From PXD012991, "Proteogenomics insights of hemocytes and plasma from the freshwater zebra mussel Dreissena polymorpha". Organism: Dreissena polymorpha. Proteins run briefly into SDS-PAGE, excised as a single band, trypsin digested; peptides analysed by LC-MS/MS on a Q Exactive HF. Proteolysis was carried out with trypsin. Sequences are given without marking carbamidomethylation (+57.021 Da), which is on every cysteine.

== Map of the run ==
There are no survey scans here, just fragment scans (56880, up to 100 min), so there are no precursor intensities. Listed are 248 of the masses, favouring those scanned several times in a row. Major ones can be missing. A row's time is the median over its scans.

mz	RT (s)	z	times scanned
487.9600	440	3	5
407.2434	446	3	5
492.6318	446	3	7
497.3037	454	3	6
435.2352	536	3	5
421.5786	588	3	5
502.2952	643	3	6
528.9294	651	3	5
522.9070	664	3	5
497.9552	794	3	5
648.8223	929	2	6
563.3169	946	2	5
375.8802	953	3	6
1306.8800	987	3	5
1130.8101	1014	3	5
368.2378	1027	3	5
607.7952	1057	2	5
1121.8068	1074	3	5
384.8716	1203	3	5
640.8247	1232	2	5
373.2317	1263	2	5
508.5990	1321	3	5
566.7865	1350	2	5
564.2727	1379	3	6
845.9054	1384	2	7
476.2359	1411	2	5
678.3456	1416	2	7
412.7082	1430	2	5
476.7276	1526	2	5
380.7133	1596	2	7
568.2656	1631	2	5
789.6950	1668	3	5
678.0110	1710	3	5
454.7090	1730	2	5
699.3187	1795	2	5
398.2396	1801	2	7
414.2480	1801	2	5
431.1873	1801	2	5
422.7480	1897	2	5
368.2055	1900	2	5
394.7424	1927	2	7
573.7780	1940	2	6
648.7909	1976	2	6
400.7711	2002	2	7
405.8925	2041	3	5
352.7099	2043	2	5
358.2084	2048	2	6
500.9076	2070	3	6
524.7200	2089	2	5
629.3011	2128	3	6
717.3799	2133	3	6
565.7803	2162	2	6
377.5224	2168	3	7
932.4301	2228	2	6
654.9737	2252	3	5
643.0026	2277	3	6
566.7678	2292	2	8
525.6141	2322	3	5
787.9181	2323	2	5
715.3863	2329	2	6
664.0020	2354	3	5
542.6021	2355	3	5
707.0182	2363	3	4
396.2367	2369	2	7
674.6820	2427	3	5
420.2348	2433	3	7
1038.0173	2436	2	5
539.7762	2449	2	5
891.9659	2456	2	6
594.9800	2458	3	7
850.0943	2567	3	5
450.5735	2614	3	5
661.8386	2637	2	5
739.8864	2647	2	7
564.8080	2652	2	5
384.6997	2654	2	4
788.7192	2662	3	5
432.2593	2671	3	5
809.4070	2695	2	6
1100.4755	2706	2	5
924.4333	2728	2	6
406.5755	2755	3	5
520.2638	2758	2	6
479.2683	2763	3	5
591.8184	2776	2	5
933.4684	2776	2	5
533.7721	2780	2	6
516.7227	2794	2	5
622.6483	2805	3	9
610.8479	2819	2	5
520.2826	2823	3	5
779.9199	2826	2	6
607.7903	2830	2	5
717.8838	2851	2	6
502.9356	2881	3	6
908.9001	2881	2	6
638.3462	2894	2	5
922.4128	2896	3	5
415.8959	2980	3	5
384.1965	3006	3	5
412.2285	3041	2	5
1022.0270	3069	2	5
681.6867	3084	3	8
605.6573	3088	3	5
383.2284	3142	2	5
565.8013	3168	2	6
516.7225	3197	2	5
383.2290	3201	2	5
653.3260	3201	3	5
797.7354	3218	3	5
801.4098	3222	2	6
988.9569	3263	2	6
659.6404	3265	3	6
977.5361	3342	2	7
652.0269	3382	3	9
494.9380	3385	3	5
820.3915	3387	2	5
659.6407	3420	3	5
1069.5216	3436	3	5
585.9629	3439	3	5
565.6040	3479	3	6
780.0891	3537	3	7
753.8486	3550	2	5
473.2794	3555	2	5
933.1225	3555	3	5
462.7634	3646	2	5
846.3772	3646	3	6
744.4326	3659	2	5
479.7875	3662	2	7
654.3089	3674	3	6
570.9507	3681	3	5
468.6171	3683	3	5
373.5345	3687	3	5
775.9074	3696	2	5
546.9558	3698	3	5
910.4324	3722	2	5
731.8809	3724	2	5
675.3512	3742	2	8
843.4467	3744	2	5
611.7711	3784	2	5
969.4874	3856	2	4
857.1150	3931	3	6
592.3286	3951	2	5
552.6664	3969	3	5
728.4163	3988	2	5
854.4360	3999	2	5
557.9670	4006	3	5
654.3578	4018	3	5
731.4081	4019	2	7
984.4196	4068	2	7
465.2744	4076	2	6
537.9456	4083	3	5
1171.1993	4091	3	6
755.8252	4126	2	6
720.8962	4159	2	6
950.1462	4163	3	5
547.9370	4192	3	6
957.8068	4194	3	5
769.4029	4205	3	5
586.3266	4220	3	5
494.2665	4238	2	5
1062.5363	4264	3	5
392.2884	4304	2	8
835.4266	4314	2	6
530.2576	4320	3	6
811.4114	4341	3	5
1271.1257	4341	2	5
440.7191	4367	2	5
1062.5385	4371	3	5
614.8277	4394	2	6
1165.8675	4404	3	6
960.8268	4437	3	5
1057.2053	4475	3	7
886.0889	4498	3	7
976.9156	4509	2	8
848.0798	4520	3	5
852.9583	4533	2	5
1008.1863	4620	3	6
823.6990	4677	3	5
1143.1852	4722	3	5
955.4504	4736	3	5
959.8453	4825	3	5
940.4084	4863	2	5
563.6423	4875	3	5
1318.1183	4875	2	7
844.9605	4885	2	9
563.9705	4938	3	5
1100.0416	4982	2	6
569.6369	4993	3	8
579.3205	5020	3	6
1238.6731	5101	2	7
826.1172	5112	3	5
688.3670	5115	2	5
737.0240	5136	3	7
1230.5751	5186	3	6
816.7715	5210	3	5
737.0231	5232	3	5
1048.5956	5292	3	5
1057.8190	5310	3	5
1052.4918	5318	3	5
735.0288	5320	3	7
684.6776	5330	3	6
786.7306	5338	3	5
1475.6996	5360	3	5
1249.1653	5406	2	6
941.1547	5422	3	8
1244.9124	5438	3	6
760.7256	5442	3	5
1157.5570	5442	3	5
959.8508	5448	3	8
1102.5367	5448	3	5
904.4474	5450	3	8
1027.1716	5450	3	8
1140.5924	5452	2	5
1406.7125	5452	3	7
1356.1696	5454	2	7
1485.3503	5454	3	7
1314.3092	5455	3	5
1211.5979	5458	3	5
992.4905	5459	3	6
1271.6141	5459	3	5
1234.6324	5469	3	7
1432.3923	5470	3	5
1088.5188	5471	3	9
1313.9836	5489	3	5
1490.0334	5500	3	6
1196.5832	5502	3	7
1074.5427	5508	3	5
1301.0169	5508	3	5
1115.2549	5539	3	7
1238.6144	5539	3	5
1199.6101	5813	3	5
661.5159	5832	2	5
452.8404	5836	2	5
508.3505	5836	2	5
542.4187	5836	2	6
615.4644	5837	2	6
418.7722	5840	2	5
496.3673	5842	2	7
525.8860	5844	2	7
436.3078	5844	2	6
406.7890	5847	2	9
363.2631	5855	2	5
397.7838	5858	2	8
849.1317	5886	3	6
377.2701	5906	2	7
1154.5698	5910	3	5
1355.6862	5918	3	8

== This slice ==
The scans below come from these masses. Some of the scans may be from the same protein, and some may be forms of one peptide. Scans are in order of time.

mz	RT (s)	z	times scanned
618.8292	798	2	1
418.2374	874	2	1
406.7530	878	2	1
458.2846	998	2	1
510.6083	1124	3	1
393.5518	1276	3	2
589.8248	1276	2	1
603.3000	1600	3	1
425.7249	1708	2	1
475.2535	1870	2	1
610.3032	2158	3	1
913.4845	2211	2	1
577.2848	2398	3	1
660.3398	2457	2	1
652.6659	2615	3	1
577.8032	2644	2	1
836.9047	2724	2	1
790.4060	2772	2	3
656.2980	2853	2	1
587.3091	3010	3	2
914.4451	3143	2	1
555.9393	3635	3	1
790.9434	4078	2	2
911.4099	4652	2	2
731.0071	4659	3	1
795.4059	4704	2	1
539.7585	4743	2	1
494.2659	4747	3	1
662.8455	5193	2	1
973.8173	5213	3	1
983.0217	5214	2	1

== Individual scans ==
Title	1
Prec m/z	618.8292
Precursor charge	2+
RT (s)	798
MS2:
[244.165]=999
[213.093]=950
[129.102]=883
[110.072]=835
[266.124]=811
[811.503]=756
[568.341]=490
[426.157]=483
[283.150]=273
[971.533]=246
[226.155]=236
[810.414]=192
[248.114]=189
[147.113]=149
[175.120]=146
Peptide call: GAHCPTLAGKPK [0.90]
Explained peaks: 110.072 [imm. H] | 129.102 [y1-H2O] | 147.113 [y1] | 226.155 [y2-H2O] | 244.165 [y2] | 248.114 [b3-H2O] | 266.124 [b3] | 426.157 [b4] | 568.341 [internal PTLAGK] | 811.503 [y8] | 971.533 [y9]

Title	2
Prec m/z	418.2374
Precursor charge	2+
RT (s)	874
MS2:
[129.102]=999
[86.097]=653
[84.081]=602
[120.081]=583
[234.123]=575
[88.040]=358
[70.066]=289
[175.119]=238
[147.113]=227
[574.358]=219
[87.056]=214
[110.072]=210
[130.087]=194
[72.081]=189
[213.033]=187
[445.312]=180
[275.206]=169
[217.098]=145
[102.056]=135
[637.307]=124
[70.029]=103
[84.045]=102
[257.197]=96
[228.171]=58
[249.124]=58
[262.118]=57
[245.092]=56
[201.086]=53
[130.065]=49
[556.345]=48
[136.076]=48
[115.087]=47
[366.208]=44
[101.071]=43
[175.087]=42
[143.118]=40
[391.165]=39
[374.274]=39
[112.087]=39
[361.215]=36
Peptide call: NFEAVKK [0.99]
Explained peaks: 72.081 [imm. V] | 84.045 [imm. E-H2O] | 84.081 [imm. K-NH3] | 87.056 [a1] | 102.056 [imm. E] | 120.081 [imm. F] | 129.102 [y1-H2O] | 130.087 [y1-NH3] | 147.113 [y1] | 234.123 [a2] | 245.092 [b2-NH3] | 257.197 [y2-H2O] | 262.118 [b2] | 275.206 [y2] | 361.215 [y6++] | 374.274 [y3] | 391.165 [b3] | 445.312 [y4] | 556.345 [y5-H2O] | 574.358 [y5]

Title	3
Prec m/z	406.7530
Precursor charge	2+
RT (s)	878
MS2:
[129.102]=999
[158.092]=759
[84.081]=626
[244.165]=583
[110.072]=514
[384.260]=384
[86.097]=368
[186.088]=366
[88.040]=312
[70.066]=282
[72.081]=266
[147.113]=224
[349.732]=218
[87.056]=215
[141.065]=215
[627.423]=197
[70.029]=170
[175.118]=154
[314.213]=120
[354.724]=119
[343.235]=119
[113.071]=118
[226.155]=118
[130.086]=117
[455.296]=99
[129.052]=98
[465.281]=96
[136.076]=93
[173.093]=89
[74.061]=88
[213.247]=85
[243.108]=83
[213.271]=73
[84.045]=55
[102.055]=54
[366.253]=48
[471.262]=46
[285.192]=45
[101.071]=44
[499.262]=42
Peptide call: NAGVKVPK [0.99]
Explained peaks: 70.066 [imm. P] | 72.081 [imm. V] | 84.081 [imm. K-NH3] | 87.056 [a1] | 129.102 [y1-H2O] | 130.086 [y1-NH3] | 147.113 [y1] | 158.092 [a2] | 186.088 [b2] | 226.155 [y2-H2O] | 243.108 [b3] | 244.165 [y2] | 285.192 [internal GVK] | 314.213 [y6++] | 343.235 [y3] | 349.732 [y7++] | 384.260 [internal GVKV] | 627.423 [y6]

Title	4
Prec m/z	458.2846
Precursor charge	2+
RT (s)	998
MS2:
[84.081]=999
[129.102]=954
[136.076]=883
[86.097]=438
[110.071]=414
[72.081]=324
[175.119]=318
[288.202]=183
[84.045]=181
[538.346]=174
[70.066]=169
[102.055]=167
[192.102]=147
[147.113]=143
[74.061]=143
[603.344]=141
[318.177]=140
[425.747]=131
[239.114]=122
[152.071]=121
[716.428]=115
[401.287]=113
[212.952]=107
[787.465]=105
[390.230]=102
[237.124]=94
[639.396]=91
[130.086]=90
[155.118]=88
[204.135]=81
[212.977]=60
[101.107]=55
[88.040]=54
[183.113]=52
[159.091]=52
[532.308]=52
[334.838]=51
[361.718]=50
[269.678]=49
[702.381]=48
Peptide call: KAIATLNGK [0.99]
Explained peaks: 74.061 [imm. T] | 84.081 [imm. K-NH3] | 86.097 [imm. L/I] | 101.107 [a1] | 129.102 [y1-H2O] | 130.086 [y1-NH3] | 147.113 [y1] | 183.113 [b2-NH3] | 204.135 [y2] | 318.177 [y3] | 532.308 [y5] | 603.344 [y6] | 716.428 [y7] | 787.465 [y8]

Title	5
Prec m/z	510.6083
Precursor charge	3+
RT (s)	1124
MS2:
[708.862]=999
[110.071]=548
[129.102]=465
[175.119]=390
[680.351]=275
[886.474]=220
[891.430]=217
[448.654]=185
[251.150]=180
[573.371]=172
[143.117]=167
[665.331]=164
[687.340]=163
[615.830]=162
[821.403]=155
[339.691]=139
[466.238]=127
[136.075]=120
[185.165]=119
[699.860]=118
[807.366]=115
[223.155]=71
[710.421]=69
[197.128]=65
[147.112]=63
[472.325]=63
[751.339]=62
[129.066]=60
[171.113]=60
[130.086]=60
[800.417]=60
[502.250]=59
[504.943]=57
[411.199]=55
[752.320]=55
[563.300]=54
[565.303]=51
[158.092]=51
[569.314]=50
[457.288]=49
Peptide call: IGETSRPATVQQSR [0.85]
Explained peaks: 143.117 [a2] | 158.092 [y1-NH3] | 171.113 [b2] | 175.119 [y1] | 565.303 [y10++] | 615.830 [y11++] | 680.351 [y12++] | 699.860 [y13-H2O++] | 708.862 [y13++] | 886.474 [y8]

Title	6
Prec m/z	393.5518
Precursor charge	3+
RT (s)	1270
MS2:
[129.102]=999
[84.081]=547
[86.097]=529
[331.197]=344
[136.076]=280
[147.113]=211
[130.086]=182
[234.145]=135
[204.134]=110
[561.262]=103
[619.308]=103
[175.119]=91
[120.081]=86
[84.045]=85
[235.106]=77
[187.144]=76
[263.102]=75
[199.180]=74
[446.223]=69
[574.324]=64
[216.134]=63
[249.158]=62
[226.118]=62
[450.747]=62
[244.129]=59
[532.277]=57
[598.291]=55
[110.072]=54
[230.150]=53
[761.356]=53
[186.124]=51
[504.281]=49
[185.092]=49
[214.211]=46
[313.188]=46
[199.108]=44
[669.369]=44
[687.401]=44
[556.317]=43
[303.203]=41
Peptide call: TKDFLKDPSK [0.99]
Explained peaks: 84.081 [imm. K-NH3] | 86.097 [imm. L/I] | 120.081 [imm. F] | 129.102 [y1-H2O] | 130.086 [y1-NH3] | 147.113 [y1] | 216.134 [y2-H2O] | 230.150 [b2] | 234.145 [y2] | 313.188 [y3-H2O] | 331.197 [y3] | 446.223 [y4] | 504.281 [internal KDFL] | 574.324 [y5] | 687.401 [y6]

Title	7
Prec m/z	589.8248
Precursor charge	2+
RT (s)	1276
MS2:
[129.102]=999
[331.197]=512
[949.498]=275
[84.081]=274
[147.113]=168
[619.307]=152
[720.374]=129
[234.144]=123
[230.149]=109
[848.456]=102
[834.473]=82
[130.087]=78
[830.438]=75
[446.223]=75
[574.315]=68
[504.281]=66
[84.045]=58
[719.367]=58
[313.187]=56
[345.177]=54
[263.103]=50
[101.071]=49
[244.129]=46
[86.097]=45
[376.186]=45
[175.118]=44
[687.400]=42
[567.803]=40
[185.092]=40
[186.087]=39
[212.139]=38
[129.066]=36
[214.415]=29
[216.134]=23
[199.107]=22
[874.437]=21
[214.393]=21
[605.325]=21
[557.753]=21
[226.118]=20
Same neutral mass as scan 6, in a different charge state and at about the same time. Shared peaks include scan 6's b2, y1, y2, y3, y4, y5 and y6.
Peptide call: TKDFLKDPSK [0.99]
Explained peaks: 84.081 [imm. K-NH3] | 86.097 [imm. L/I] | 129.102 [y1-H2O] | 130.087 [y1-NH3] | 147.113 [y1] | 185.092 [internal PS] | 212.139 [b2-H2O] | 216.134 [y2-H2O] | 230.149 [b2] | 234.144 [y2] | 244.129 [internal KD] | 263.103 [internal DF] | 313.187 [y3-H2O] | 331.197 [y3] | 345.177 [b3] | 376.186 [internal DFL] | 446.223 [y4] | 504.281 [internal KDFL] | 574.315 [y5] | 605.325 [b5] | 687.400 [y6] | 830.438 [b7-H2O] | 834.473 [y7] | 848.456 [b7] | 949.498 [y8]

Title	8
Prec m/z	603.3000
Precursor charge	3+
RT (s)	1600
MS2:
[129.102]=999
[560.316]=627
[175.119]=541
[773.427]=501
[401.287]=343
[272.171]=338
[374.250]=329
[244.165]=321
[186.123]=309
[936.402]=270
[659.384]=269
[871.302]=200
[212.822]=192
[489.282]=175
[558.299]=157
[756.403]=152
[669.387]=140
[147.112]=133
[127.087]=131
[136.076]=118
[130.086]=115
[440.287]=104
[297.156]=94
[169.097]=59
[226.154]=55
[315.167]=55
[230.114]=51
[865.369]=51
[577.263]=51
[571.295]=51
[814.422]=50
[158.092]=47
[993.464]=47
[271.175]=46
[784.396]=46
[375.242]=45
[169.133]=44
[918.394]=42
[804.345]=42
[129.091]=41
Peptide call: GKEFDSGTNVNVADAKR [0.99]
Explained peaks: 158.092 [y1-NH3] | 169.097 [b2-NH3] | 175.119 [y1] | 186.123 [b2] | 297.156 [b3-H2O] | 315.167 [b3] | 374.250 [y3] | 489.282 [y4] | 560.316 [y5] | 577.263 [b5] | 659.384 [y6] | 756.403 [y7-NH3] | 773.427 [y7] | 804.345 [b8-H2O] | 918.394 [b9-H2O] | 936.402 [b9]

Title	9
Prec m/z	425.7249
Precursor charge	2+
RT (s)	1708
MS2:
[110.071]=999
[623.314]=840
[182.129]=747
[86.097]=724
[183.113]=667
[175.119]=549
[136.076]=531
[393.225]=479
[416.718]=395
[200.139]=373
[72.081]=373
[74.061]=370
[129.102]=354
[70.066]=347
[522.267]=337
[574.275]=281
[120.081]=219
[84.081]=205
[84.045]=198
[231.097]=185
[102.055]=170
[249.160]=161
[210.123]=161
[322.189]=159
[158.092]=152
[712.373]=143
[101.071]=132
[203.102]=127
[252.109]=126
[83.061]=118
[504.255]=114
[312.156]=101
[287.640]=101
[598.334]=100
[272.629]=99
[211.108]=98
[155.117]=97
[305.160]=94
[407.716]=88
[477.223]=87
Peptide call: QVTEAFR [0.99]
Explained peaks: 72.081 [imm. V] | 74.061 [imm. T] | 84.045 [imm. E-H2O] | 101.071 [a1] | 102.055 [imm. E] | 120.081 [imm. F] | 158.092 [y1-NH3] | 175.119 [y1] | 200.139 [a2] | 210.123 [b2-H2O] | 211.108 [b2-NH3] | 305.160 [y2-NH3] | 322.189 [y2] | 393.225 [y3] | 416.718 [precursor-H2O++] | 504.255 [y4-H2O] | 522.267 [y4] | 623.314 [y5]

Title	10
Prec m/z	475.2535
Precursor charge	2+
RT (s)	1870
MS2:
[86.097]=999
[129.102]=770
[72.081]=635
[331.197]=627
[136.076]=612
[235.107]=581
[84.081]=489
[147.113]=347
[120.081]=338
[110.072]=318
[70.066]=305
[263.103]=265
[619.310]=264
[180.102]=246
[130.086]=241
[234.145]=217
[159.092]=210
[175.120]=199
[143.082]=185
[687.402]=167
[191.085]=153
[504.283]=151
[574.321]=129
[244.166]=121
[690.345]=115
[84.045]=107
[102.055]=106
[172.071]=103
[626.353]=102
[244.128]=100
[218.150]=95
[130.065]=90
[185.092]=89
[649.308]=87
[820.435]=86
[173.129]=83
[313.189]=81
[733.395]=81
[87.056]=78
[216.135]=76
Compared with scan 6, the neutral mass is about 229.14 Da lighter. Shared peaks include that scan's y1, y2, y3, y5 and y6.
Peptide call: DFLKDPSK [0.99]
Explained peaks: 70.066 [imm. P] | 84.081 [imm. K-NH3] | 86.097 [imm. L/I] | 120.081 [imm. F] | 129.102 [y1-H2O] | 130.086 [y1-NH3] | 147.113 [y1] | 185.092 [internal PS] | 216.135 [y2-H2O] | 234.145 [y2] | 235.107 [a2] | 244.128 [b4-NH3++] | 263.103 [b2] | 313.189 [y3-H2O] | 331.197 [y3] | 504.283 [b4] | 574.321 [y5] | 619.310 [b5] | 687.402 [y6]

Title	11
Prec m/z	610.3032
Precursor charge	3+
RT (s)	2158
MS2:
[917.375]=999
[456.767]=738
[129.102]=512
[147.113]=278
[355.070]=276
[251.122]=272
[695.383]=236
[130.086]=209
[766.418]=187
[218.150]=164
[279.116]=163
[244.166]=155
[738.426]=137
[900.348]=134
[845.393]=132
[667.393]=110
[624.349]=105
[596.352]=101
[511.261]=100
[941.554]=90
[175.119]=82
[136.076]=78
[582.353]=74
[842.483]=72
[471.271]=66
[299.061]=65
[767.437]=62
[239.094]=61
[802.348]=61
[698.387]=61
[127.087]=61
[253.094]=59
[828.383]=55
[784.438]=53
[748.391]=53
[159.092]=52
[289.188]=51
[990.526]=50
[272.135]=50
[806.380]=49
Peptide call: RDWSQEDPREQLAAK [0.90]
Explained peaks: 129.102 [y1-H2O] | 130.086 [y1-NH3] | 147.113 [y1] | 159.092 [imm. W] | 218.150 [y2] | 272.135 [b2] | 289.188 [y3] | 456.767 [y8++] | 511.261 [internal PREQ] | 624.349 [internal PREQL] | 695.383 [internal PREQLA] | 802.348 [b6] | 806.380 [b13++] | 828.383 [y14-NH3++] | 900.348 [b7-NH3] | 917.375 [b7]

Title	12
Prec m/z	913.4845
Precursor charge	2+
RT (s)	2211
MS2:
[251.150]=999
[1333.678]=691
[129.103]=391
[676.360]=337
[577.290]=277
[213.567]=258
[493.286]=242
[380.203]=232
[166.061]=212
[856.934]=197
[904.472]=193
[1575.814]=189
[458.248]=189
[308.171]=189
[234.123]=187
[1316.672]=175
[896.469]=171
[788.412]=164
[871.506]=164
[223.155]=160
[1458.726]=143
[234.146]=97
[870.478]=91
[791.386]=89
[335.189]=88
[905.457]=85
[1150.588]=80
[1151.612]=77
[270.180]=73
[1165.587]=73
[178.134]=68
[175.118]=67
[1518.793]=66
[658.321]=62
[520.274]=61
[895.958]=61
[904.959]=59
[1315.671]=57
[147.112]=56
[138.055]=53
Peptide call: LHGGKPANFLDVGGGATSK [0.99]
Explained peaks: 129.103 [y1-H2O] | 147.112 [y1] | 223.155 [a2] | 234.146 [y2] | 251.150 [b2] | 308.171 [b3] | 335.189 [y3] | 380.203 [internal HGGK] | 493.286 [b5] | 520.274 [y6] | 577.290 [y7] | 658.321 [internal PANFLD] | 676.360 [y8] | 788.412 [y17++] | 791.386 [y9] | 856.934 [y18++] | 904.472 [y10] | 904.959 [precursor-NH3++] | 905.457 [b9-NH3] | 1150.588 [b11] | 1165.587 [y12] | 1315.671 [y14-H2O] | 1316.672 [y14-NH3] | 1333.678 [y14] | 1518.793 [y16] | 1575.814 [y17]

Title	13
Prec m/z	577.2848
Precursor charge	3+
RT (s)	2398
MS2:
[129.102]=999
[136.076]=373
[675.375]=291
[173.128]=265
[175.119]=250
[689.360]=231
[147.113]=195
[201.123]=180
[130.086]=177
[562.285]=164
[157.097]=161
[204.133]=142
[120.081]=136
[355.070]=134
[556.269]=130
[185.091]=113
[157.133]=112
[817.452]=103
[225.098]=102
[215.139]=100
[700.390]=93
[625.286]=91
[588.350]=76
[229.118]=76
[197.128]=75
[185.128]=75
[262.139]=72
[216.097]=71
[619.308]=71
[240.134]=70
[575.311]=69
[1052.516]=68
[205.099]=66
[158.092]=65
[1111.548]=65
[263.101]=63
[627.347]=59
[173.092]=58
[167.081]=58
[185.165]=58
Peptide call: KFDLDPDSHITAQDK [0.90]
Explained peaks: 120.081 [imm. F] | 129.102 [y1-H2O] | 130.086 [y1-NH3] | 147.113 [y1] | 262.139 [y2] | 556.269 [y10++] | 562.285 [y5] | 619.308 [b5] | 675.375 [y6] | 1111.548 [y10]

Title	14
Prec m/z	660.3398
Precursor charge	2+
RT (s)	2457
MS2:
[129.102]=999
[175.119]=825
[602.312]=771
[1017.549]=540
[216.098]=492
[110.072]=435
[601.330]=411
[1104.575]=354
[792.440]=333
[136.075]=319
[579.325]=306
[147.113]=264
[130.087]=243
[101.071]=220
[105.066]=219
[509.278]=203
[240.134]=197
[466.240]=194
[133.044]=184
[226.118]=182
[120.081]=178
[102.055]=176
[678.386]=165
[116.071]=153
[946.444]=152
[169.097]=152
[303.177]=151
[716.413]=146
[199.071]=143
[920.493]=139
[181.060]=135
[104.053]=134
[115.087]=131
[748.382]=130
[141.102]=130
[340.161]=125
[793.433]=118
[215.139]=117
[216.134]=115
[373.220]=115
Peptide call: SQSPQNVLYGAR [0.99]
Explained peaks: 101.071 [imm. Q] | 136.075 [imm. Y] | 175.119 [y1] | 199.071 [b2-NH3] | 216.098 [b2] | 303.177 [y3] | 340.161 [internal PQN] | 466.240 [y4] | 509.278 [y9++] | 579.325 [y5] | 678.386 [y6] | 792.440 [y7] | 920.493 [y8] | 1017.549 [y9] | 1104.575 [y10]

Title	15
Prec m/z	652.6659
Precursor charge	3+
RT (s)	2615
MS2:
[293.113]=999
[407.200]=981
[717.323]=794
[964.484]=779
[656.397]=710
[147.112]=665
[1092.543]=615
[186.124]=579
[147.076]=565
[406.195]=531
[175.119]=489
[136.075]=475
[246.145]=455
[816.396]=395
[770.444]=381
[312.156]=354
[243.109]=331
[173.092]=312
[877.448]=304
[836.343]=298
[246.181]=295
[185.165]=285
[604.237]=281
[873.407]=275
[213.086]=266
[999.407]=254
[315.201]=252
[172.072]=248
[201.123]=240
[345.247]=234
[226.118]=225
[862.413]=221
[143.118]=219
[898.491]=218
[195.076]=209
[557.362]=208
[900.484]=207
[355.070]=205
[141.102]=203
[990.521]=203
Peptide call: KCAEDLVGNAQNPDVVVK [0.99]
Explained peaks: 147.112 [y1] | 243.109 [internal GNA] | 246.181 [y2] | 312.156 [internal PDV] | 345.247 [y3] | 604.237 [b5] | 656.397 [y6] | 717.323 [b6] | 770.444 [y7] | 816.396 [b7] | 873.407 [b8] | 898.491 [y8]

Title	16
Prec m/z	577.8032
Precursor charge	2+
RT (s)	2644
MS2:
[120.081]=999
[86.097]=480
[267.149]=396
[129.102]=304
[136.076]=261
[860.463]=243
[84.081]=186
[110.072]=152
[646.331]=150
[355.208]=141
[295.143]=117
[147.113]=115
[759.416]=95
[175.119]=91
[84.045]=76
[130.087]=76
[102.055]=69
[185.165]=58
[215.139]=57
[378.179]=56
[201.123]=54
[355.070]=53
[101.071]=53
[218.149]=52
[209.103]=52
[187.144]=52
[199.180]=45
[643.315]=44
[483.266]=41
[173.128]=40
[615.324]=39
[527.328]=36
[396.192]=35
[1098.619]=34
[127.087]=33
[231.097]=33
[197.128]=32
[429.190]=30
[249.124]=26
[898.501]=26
Peptide call: FFTLYQHAK [0.99]
Explained peaks: 84.045 [imm. Q-NH3] | 84.081 [imm. K-NH3] | 86.097 [imm. L/I] | 101.071 [imm. Q] | 110.072 [imm. H] | 120.081 [imm. F] | 129.102 [y1-H2O] | 130.087 [y1-NH3] | 136.076 [imm. Y] | 147.113 [y1] | 187.144 [internal TL-CO] | 197.128 [internal TL-H2O] | 201.123 [y2-NH3] | 209.103 [internal HA] | 215.139 [internal TL] | 218.149 [y2] | 249.124 [internal FT] | 267.149 [a2] | 295.143 [b2] | 355.208 [y3] | 378.179 [b3-H2O] | 396.192 [b3] | 429.190 [internal YQH] | 483.266 [y4] | 646.331 [y5] | 759.416 [y6] | 860.463 [y7]

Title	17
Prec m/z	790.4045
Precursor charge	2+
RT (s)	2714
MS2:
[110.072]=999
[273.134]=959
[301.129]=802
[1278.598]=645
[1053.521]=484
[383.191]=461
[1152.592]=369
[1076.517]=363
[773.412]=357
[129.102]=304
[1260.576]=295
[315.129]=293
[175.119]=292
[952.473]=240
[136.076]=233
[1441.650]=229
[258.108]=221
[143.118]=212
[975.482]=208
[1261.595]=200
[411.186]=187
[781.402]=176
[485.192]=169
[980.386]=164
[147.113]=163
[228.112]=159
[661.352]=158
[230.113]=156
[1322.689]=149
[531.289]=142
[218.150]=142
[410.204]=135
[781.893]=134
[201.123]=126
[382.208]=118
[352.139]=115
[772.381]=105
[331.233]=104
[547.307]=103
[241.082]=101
Peptide call: QEGIVTYQNSELAK [0.99]
Explained peaks: 129.102 [y1-H2O] | 136.076 [imm. Y] | 147.113 [y1] | 201.123 [y2-NH3] | 218.150 [y2] | 230.113 [a2] | 241.082 [b2-NH3] | 258.108 [b2] | 315.129 [b3] | 331.233 [y3] | 410.204 [b4-H2O] | 411.186 [b4-NH3] | 547.307 [y5] | 661.352 [y6] | 772.381 [y7-NH3] | 781.402 [precursor-H2O++] | 781.893 [precursor-NH3++] | 952.473 [y8] | 1053.521 [y9] | 1152.592 [y10] | 1322.689 [y12]

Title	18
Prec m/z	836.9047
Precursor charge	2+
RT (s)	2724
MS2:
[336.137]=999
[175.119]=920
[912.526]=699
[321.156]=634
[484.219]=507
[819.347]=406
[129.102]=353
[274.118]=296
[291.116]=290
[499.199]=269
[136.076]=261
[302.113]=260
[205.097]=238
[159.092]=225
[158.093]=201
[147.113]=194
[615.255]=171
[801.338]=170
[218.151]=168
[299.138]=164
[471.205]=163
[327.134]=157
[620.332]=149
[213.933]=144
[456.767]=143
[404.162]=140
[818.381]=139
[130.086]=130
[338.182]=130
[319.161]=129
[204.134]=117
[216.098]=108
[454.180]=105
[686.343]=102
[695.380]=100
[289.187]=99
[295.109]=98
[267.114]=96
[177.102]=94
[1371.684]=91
Against scan 11, the neutral mass is about 156.09 Da lighter. Shared peaks include that scan's y1, y2, y3 and y8++.
Peptide call: DWSQEDPREQLAAK [0.90]
Explained peaks: 129.102 [y1-H2O] | 130.086 [y1-NH3] | 147.113 [y1] | 159.092 [imm. W] | 218.151 [y2] | 274.118 [a2] | 289.187 [y3] | 302.113 [b2] | 456.767 [y8++] | 686.343 [y12++] | 695.380 [internal PREQLA] | 912.526 [y8] | 1371.684 [y12]

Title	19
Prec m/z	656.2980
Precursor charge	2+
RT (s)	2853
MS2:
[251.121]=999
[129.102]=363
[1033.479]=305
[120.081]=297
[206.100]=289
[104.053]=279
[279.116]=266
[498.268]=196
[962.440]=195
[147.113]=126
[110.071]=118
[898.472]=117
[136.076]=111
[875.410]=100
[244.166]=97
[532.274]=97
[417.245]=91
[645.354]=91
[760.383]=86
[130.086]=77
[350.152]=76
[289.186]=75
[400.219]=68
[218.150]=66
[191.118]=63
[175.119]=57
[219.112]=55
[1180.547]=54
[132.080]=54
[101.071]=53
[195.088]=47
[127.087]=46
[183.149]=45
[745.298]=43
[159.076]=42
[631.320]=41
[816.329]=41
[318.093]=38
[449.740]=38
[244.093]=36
Peptide call: MFASDDLDQAAK [0.99]
Explained peaks: 101.071 [imm. Q] | 104.053 [imm. M] | 120.081 [imm. F] | 129.102 [y1-H2O] | 130.086 [y1-NH3] | 147.113 [y1] | 159.076 [internal AS] | 191.118 [internal FA-CO] | 218.150 [y2] | 219.112 [internal FA] | 244.093 [internal DQ] | 251.121 [a2] | 279.116 [b2] | 289.186 [y3] | 318.093 [internal SDD] | 350.152 [b3] | 400.219 [y4-NH3] | 417.245 [y4] | 532.274 [y5] | 645.354 [y6] | 760.383 [y7] | 875.410 [y8] | 962.440 [y9] | 1033.479 [y10] | 1180.547 [y11]

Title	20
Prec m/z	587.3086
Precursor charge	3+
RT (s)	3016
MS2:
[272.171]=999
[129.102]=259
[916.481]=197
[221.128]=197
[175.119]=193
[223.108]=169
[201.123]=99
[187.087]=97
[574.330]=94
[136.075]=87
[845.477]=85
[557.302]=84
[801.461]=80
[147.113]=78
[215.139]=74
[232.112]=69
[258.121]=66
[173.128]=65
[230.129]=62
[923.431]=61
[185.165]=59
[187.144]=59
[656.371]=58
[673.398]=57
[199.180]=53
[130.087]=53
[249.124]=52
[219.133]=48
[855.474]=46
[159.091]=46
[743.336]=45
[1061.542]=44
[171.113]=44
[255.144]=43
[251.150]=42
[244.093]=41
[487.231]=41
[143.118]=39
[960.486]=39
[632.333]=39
Peptide call: TFNKHDFTLVAVDPR [0.90]
Explained peaks: 143.118 [internal VA-CO] | 171.113 [internal VA] | 175.119 [y1] | 187.144 [internal TL-CO] | 215.139 [internal TL] | 221.128 [a2] | 249.124 [b2] | 255.144 [y2-NH3] | 272.171 [y2] | 487.231 [b8-H2O++] | 557.302 [y5] | 656.371 [y6]

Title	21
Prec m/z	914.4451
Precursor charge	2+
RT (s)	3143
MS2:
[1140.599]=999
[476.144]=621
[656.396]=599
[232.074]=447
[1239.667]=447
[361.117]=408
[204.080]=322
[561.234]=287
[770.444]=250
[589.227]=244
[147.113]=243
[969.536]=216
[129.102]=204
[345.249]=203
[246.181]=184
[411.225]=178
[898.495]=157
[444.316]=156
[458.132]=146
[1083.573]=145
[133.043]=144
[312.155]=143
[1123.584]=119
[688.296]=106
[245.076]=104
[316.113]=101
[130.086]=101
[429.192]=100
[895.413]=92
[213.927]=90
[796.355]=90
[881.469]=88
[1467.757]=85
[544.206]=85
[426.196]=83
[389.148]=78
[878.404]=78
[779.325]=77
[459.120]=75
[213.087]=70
Compared with scan 15, the neutral mass is about 128.10 Da lighter. Shared peaks include scan 15's y1, y2, y3, y6, y7 and y8. Moved by the same mass: that scan's b5 to 476.144 (b4 here), b6 to 589.227 (b5 here), b7 to 688.296 (b6 here).
Peptide call: CAEDLVGNAQNPDVVVK [0.99]
Explained peaks: 129.102 [y1-H2O] | 130.086 [y1-NH3] | 133.043 [a1] | 147.113 [y1] | 204.080 [a2] | 213.087 [internal PD] | 232.074 [b2] | 245.076 [internal ED] | 246.181 [y2] | 312.155 [internal PDV] | 316.113 [internal AED] | 345.249 [y3] | 361.117 [b3] | 411.225 [internal PDVV] | 426.196 [internal NPDV] | 444.316 [y4] | 458.132 [b4-H2O] | 476.144 [b4] | 561.234 [a5] | 589.227 [b5] | 656.396 [y6] | 688.296 [b6] | 770.444 [y7] | 881.469 [y8-NH3] | 898.495 [y8] | 969.536 [y9] | 1083.573 [y10] | 1140.599 [y11] | 1239.667 [y12]

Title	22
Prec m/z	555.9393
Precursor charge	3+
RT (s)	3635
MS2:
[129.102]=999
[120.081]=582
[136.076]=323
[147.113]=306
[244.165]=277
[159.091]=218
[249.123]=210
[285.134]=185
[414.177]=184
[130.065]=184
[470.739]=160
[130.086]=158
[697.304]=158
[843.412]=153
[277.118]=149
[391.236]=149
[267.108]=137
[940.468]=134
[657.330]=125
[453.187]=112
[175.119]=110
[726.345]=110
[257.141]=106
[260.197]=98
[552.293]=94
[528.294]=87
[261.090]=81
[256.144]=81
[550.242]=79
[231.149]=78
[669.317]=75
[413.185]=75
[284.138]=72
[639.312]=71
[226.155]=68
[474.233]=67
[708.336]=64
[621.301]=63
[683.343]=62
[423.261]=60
Peptide call: KFEFSSPWEHFPK [0.99]
Explained peaks: 120.081 [imm. F] | 129.102 [y1-H2O] | 130.086 [y1-NH3] | 147.113 [y1] | 159.091 [imm. W] | 226.155 [y2-H2O] | 244.165 [y2] | 249.123 [internal FE-CO] | 256.144 [internal PW-CO] | 257.141 [internal HF-CO] | 267.108 [internal EH] | 277.118 [internal FE] | 284.138 [internal PW] | 285.134 [internal HF] | 391.236 [y3] | 413.185 [internal PWE] | 414.177 [internal EHF] | 453.187 [internal WEH] | 470.739 [y7++] | 528.294 [y4] | 550.242 [internal PWEH] | 621.301 [b5-H2O] | 639.312 [b5] | 657.330 [y5] | 697.304 [internal PWEHF] | 708.336 [b6-H2O] | 726.345 [b6] | 843.412 [y6] | 940.468 [y7]

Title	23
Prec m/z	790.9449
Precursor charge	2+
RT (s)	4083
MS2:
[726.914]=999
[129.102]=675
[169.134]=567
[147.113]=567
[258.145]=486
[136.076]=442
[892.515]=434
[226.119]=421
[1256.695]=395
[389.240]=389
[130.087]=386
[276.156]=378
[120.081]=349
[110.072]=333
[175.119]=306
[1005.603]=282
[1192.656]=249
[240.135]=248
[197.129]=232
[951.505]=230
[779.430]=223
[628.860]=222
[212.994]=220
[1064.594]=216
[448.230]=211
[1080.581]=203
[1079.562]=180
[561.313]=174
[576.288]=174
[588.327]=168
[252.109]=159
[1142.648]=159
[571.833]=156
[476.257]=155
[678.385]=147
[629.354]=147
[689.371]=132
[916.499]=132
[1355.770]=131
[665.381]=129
Peptide call: unassigned

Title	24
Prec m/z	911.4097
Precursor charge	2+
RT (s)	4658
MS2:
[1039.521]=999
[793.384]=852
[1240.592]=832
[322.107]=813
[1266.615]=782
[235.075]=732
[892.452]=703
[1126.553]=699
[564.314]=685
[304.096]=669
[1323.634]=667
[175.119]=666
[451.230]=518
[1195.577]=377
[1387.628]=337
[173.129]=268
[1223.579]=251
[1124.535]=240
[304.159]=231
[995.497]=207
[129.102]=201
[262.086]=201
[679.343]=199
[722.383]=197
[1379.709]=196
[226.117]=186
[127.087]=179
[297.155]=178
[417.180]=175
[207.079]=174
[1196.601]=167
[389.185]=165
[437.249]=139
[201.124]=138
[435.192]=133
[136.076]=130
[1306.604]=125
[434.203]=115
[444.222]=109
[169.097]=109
Peptide call: unidentified

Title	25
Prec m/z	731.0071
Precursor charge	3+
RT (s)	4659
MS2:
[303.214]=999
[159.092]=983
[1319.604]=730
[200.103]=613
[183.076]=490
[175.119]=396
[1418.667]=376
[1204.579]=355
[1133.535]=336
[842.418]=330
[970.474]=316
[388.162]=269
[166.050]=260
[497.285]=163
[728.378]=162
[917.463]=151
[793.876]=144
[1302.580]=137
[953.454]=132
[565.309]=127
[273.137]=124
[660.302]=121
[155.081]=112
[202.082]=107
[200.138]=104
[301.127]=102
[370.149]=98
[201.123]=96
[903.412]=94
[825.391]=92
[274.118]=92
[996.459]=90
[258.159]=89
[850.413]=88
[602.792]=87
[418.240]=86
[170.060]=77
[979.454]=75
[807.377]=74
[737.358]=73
Peptide call: AQWSNWVDAYQNYFDKR [0.99]
Explained peaks: 159.092 [imm. W] | 175.119 [y1] | 183.076 [b2-NH3] | 200.103 [b2] | 202.082 [internal SN] | 273.137 [internal NW-CO] | 274.118 [internal WS] | 301.127 [internal NW] | 303.214 [y2] | 370.149 [internal WSN-H2O] | 388.162 [internal WSN] | 418.240 [y3] | 565.309 [y4] | 602.792 [y9++] | 660.302 [y10++] | 728.378 [y5] | 793.876 [y12-H2O++] | 825.391 [y6-NH3] | 842.418 [y6] | 903.412 [y14++] | 953.454 [y7-NH3] | 970.474 [y7] | 996.459 [y15++] | 1133.535 [y8] | 1204.579 [y9] | 1302.580 [y10-NH3] | 1319.604 [y10] | 1418.667 [y11]

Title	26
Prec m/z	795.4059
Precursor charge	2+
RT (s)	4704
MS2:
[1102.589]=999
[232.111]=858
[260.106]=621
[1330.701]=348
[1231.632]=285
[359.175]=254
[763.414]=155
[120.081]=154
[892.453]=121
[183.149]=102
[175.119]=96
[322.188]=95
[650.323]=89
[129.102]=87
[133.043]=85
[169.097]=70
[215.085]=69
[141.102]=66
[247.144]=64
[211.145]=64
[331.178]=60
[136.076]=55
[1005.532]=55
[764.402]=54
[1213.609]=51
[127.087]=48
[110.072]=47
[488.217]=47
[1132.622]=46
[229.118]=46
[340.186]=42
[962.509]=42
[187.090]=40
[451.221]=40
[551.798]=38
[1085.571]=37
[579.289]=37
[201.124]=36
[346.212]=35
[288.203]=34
Peptide call: CVVEPLELAQEFR [0.99]
Explained peaks: 120.081 [imm. F] | 133.043 [a1] | 175.119 [y1] | 183.149 [internal PL-CO] | 201.124 [internal VE-CO] | 211.145 [internal PL] | 229.118 [internal VE] | 232.111 [a2] | 260.106 [b2] | 322.188 [y2] | 331.178 [a3] | 340.186 [internal EPL] | 359.175 [b3] | 488.217 [b4] | 551.798 [y9++] | 579.289 [y4] | 650.323 [y5] | 763.414 [y6] | 892.453 [y7] | 1005.532 [y8] | 1085.571 [y9-NH3] | 1102.589 [y9] | 1231.632 [y10] | 1330.701 [y11]

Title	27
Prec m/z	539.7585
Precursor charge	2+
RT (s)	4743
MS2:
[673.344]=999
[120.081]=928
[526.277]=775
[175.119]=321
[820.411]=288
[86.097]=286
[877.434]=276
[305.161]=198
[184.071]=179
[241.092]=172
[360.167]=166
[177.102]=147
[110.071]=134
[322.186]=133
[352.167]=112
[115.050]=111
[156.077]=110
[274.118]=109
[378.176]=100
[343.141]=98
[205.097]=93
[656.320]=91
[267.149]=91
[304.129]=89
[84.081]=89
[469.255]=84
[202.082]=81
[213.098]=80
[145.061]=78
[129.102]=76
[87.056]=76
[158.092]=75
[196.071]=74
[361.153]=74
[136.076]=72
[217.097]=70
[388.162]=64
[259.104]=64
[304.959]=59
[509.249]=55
Peptide call: GGSGFFGFFR [0.99]
Explained peaks: 87.056 [a2] | 115.050 [b2] | 120.081 [imm. F] | 145.061 [internal GS] | 158.092 [y1-NH3] | 175.119 [y1] | 177.102 [internal GF-CO] | 184.071 [b3-H2O] | 202.082 [b3] | 205.097 [internal GF] | 241.092 [b4-H2O] | 259.104 [b4] | 305.161 [y2-NH3] | 322.186 [y2] | 352.167 [internal GFF] | 388.162 [b5-H2O] | 469.255 [y3] | 509.249 [y4-NH3] | 526.277 [y4] | 656.320 [y5-NH3] | 673.344 [y5] | 820.411 [y6] | 877.434 [y7]

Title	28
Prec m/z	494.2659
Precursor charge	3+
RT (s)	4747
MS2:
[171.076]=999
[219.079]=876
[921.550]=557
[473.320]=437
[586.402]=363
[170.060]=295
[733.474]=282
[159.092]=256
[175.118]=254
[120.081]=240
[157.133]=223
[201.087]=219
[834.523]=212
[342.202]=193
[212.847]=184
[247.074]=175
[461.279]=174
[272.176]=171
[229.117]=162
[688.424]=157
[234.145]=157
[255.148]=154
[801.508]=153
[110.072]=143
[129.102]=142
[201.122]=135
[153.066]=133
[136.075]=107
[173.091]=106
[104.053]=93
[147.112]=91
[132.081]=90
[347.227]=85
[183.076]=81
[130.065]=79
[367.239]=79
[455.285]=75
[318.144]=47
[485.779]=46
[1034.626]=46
Peptide call: DMEALSTFLGLKR [0.99]
Explained peaks: 104.053 [imm. M] | 120.081 [imm. F] | 173.091 [internal EA-CO] | 175.118 [y1] | 183.076 [internal EA-H2O] | 201.087 [internal EA] | 201.122 [internal LS] | 219.079 [a2] | 247.074 [b2] | 367.239 [y6++] | 461.279 [y8++] | 473.320 [y4] | 586.402 [y5] | 733.474 [y6] | 834.523 [y7] | 921.550 [y8] | 1034.626 [y9]

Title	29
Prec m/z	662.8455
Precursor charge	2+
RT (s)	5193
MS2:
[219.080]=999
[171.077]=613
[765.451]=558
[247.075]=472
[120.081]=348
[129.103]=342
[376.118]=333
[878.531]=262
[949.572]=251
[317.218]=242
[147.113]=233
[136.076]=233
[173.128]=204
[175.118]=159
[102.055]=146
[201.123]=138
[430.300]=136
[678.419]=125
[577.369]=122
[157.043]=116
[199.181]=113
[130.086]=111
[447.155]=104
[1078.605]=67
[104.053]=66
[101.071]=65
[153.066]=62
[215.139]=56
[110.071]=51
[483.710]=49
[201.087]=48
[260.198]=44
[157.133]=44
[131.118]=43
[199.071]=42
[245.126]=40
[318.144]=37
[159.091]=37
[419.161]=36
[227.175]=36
Against scan 28, this peptide measures about 156.10 Da lighter. The peaks in common include that scan's b2. Shifted by that mass: scan 28's y4 to 317.218 (y3 here), y5 to 430.300 (y4 here), y6 to 577.369 (y5 here), y7 to 678.419 (y6 here), y8 to 765.451 (y7 here).
Peptide call: DMEALSTFLGLK [0.99]
Explained peaks: 102.055 [imm. E] | 104.053 [imm. M] | 120.081 [imm. F] | 129.103 [y1-H2O] | 130.086 [y1-NH3] | 147.113 [y1] | 173.128 [internal LS-CO] | 201.087 [internal EA] | 201.123 [internal LS] | 219.080 [a2] | 247.075 [b2] | 260.198 [y2] | 317.218 [y3] | 376.118 [b3] | 419.161 [a4] | 430.300 [y4] | 447.155 [b4] | 577.369 [y5] | 678.419 [y6] | 765.451 [y7] | 878.531 [y8] | 949.572 [y9] | 1078.605 [y10]

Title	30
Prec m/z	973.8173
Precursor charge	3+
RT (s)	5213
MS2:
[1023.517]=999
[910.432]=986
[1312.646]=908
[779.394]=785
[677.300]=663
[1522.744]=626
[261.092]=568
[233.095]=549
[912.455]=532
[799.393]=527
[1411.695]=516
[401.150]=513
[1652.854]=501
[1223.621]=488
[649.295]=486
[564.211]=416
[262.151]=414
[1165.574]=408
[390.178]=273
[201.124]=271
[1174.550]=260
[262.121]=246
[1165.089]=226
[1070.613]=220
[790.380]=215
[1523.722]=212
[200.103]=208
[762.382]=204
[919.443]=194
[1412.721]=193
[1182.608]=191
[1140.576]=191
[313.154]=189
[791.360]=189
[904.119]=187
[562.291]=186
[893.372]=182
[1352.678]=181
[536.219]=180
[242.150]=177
Peptide call: MEVNSEYEQVKDIQSILMSLTSESR at M+3 [0.60] or MEVNSEYEQVKDIQ[Deamidated]SILMSLTSESR at M+2 [0.25] or MEVN[Deamidated]SEYEQVKDIQSILMSLTSESR at M+2 [0.05]
Explained peaks (best match): 233.095 [a2] | 261.092 [b2] | 262.151 [y2] | 779.394 [y7] | 910.432 [y8] | 1023.517 [y9] | 1223.621 [y11]

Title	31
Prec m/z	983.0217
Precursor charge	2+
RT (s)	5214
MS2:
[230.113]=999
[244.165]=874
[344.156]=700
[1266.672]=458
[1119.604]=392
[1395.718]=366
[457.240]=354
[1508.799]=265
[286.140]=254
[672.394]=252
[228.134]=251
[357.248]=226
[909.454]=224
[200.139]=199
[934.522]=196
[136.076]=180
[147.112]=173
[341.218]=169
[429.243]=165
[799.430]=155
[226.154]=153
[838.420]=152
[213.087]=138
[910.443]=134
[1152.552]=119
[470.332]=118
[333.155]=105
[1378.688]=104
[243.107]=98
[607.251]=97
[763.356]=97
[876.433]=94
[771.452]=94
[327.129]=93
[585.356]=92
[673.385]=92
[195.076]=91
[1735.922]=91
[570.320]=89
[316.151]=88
Peptide call: TQNLLEFGQYVSDILPK [0.99]
Explained peaks: 136.076 [imm. Y] | 147.112 [y1] | 200.139 [internal NL-CO] | 213.087 [b2-NH3] | 226.154 [y2-H2O] | 228.134 [internal NL] | 230.113 [b2] | 243.107 [internal QN] | 244.165 [y2] | 316.151 [internal SDI] | 327.129 [b3-NH3] | 333.155 [internal FGQ] | 341.218 [internal NLL] | 344.156 [b3] | 357.248 [y3] | 429.243 [a4] | 457.240 [b4] | 470.332 [y4] | 570.320 [b5] | 585.356 [y5] | 672.394 [y6] | 771.452 [y7] | 934.522 [y8] | 1119.604 [y10] | 1266.672 [y11] | 1378.688 [y12-NH3] | 1395.718 [y12] | 1508.799 [y13] | 1735.922 [y15]

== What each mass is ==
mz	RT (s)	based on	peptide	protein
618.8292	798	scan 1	GAHCPTLAGKPK	Caspase-3 (A0A9D4LD61)
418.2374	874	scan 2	NFEAVKK	Failed axon connections homolog (A0A9D4L3I6)
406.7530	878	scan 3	NAGVKVPK	Succinate--CoA ligase [ADP-forming] subunit beta, mitochondrial (A0A9D4G698)
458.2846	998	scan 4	KAIATLNGK	RRM domain-containing protein (A0A9D4DV07)
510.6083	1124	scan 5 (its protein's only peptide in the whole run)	IGETSRPATVQQSR	C3H1-type domain-containing protein (A0A9D4ECP4) (rests on one peptide)
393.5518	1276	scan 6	TKDFLKDPSK	Large ribosomal subunit protein uL10 (A0A9D4HA91)
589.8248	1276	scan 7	TKDFLKDPSK	Large ribosomal subunit protein uL10 (A0A9D4HA91)
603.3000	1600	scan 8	GKEFDSGTNVNVADAKR	Caspase-3 (A0A9D4LD61)
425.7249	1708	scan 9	QVTEAFR	Succinate--CoA ligase [ADP-forming] subunit beta, mitochondrial (A0A9D4G698)
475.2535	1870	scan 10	DFLKDPSK	Large ribosomal subunit protein uL10 (A0A9D4HA91)
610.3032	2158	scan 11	RDWSQEDPREQLAAK	Succinate--CoA ligase [ADP-forming] subunit beta, mitochondrial (A0A9D4G698)
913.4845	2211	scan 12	LHGGKPANFLDVGGGATSK	Succinate--CoA ligase [ADP-forming] subunit beta, mitochondrial (A0A9D4G698)
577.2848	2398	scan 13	KFDLDPDSHITAQDK	Failed axon connections homolog (A0A9D4L3I6)
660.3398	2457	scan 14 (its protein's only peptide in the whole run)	SQSPQNVLYGAR	CCHC NOA-type domain-containing protein (A0A9D4GM77) (rests on one peptide)
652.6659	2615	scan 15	KCAEDLVGNAQNPDVVVK	Succinate--CoA ligase [ADP-forming] subunit beta, mitochondrial (A0A9D4G698)
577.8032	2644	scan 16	FFTLYQHAK	AB hydrolase-1 domain-containing protein (A0A9D4IEF1)
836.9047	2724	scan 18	DWSQEDPREQLAAK	Succinate--CoA ligase [ADP-forming] subunit beta, mitochondrial (A0A9D4G698)
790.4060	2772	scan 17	QEGIVTYQNSELAK	RRM domain-containing protein (A0A9D4DV07)
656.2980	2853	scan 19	MFASDDLDQAAK	Succinate--CoA ligase [ADP-forming] subunit beta, mitochondrial (A0A9D4G698)
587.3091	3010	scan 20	TFNKHDFTLVAVDPR	AB hydrolase-1 domain-containing protein (A0A9D4IEF1)
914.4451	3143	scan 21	CAEDLVGNAQNPDVVVK	Succinate--CoA ligase [ADP-forming] subunit beta, mitochondrial (A0A9D4G698)
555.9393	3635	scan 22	KFEFSSPWEHFPK	NADH dehydrogenase [ubiquinone] iron-sulfur protein 3, mitochondrial (A0A9D4EEQ9)
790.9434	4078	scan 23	unlabelled	-
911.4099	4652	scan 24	unlabelled	-
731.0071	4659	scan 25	AQWSNWVDAYQNYFDKR	AB hydrolase-1 domain-containing protein (A0A9D4IEF1)
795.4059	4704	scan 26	CVVEPLELAQEFR	NADH dehydrogenase [ubiquinone] iron-sulfur protein 3, mitochondrial (A0A9D4EEQ9)
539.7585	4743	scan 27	GGSGFFGFFR	RRM domain-containing protein (A0A9D4DV07)
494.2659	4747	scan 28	DMEALSTFLGLKR	Failed axon connections homolog (A0A9D4L3I6)
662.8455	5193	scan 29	DMEALSTFLGLK	Failed axon connections homolog (A0A9D4L3I6)
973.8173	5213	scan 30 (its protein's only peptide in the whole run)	MEVNSEYEQVKDIQSILMSLTSESR at M+3 (uncertain)	KATNA1 (rests on one peptide)
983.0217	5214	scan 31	TQNLLEFGQYVSDILPK	NADH dehydrogenase [ubiquinone] iron-sulfur protein 3, mitochondrial (A0A9D4EEQ9)

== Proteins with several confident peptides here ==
- Scans 1 and 8: 2 peptides of Caspase-3 (DPMN_098224, A0A9D4LD61). These scans cover residues 177-188 and 197-213 of its 324 residues.
- Scans 2, 13, 28 and 29: 4 peptides of Failed axon connections homolog (DPMN_092377, A0A9D4L3I6). These scans cover residues 107-121, 147-153 and 197-209 of its 295 residues.
- Scans 3, 9, 11, 12, 15, 18, 19 and 21: 8 peptides of Succinate--CoA ligase [ADP-forming] subunit beta, mitochondrial (DPMN_137874, A0A9D4G698). These scans cover residues 47-54, 66-83, 278-292, 323-348 and 413-424 of its 449 residues.
- Scans 4, 17 and 27: 3 peptides of RRM domain-containing protein (DPMN_169641, A0A9D4DV07). These scans cover residues 62-84 and 134-143 of its 239 residues.
- Scans 6, 7 and 10: 2 peptides of Large ribosomal subunit protein uL10 (DPMN_072990, A0A9D4HA91). These scans cover residues 89-98 of its 140 residues.
- Scans 16, 20 and 25: 3 peptides of AB hydrolase-1 domain-containing protein (DPMN_170270, A0A9D4IEF1). These scans cover residues 34-42, 98-112 and 219-235 of its 307 residues.
- Scans 22, 26 and 31: 3 peptides of NADH dehydrogenase [ubiquinone] iron-sulfur protein 3, mitochondrial (DPMN_178284, A0A9D4EEQ9). These scans cover residues 57-73 and 221-246 of its 268 residues.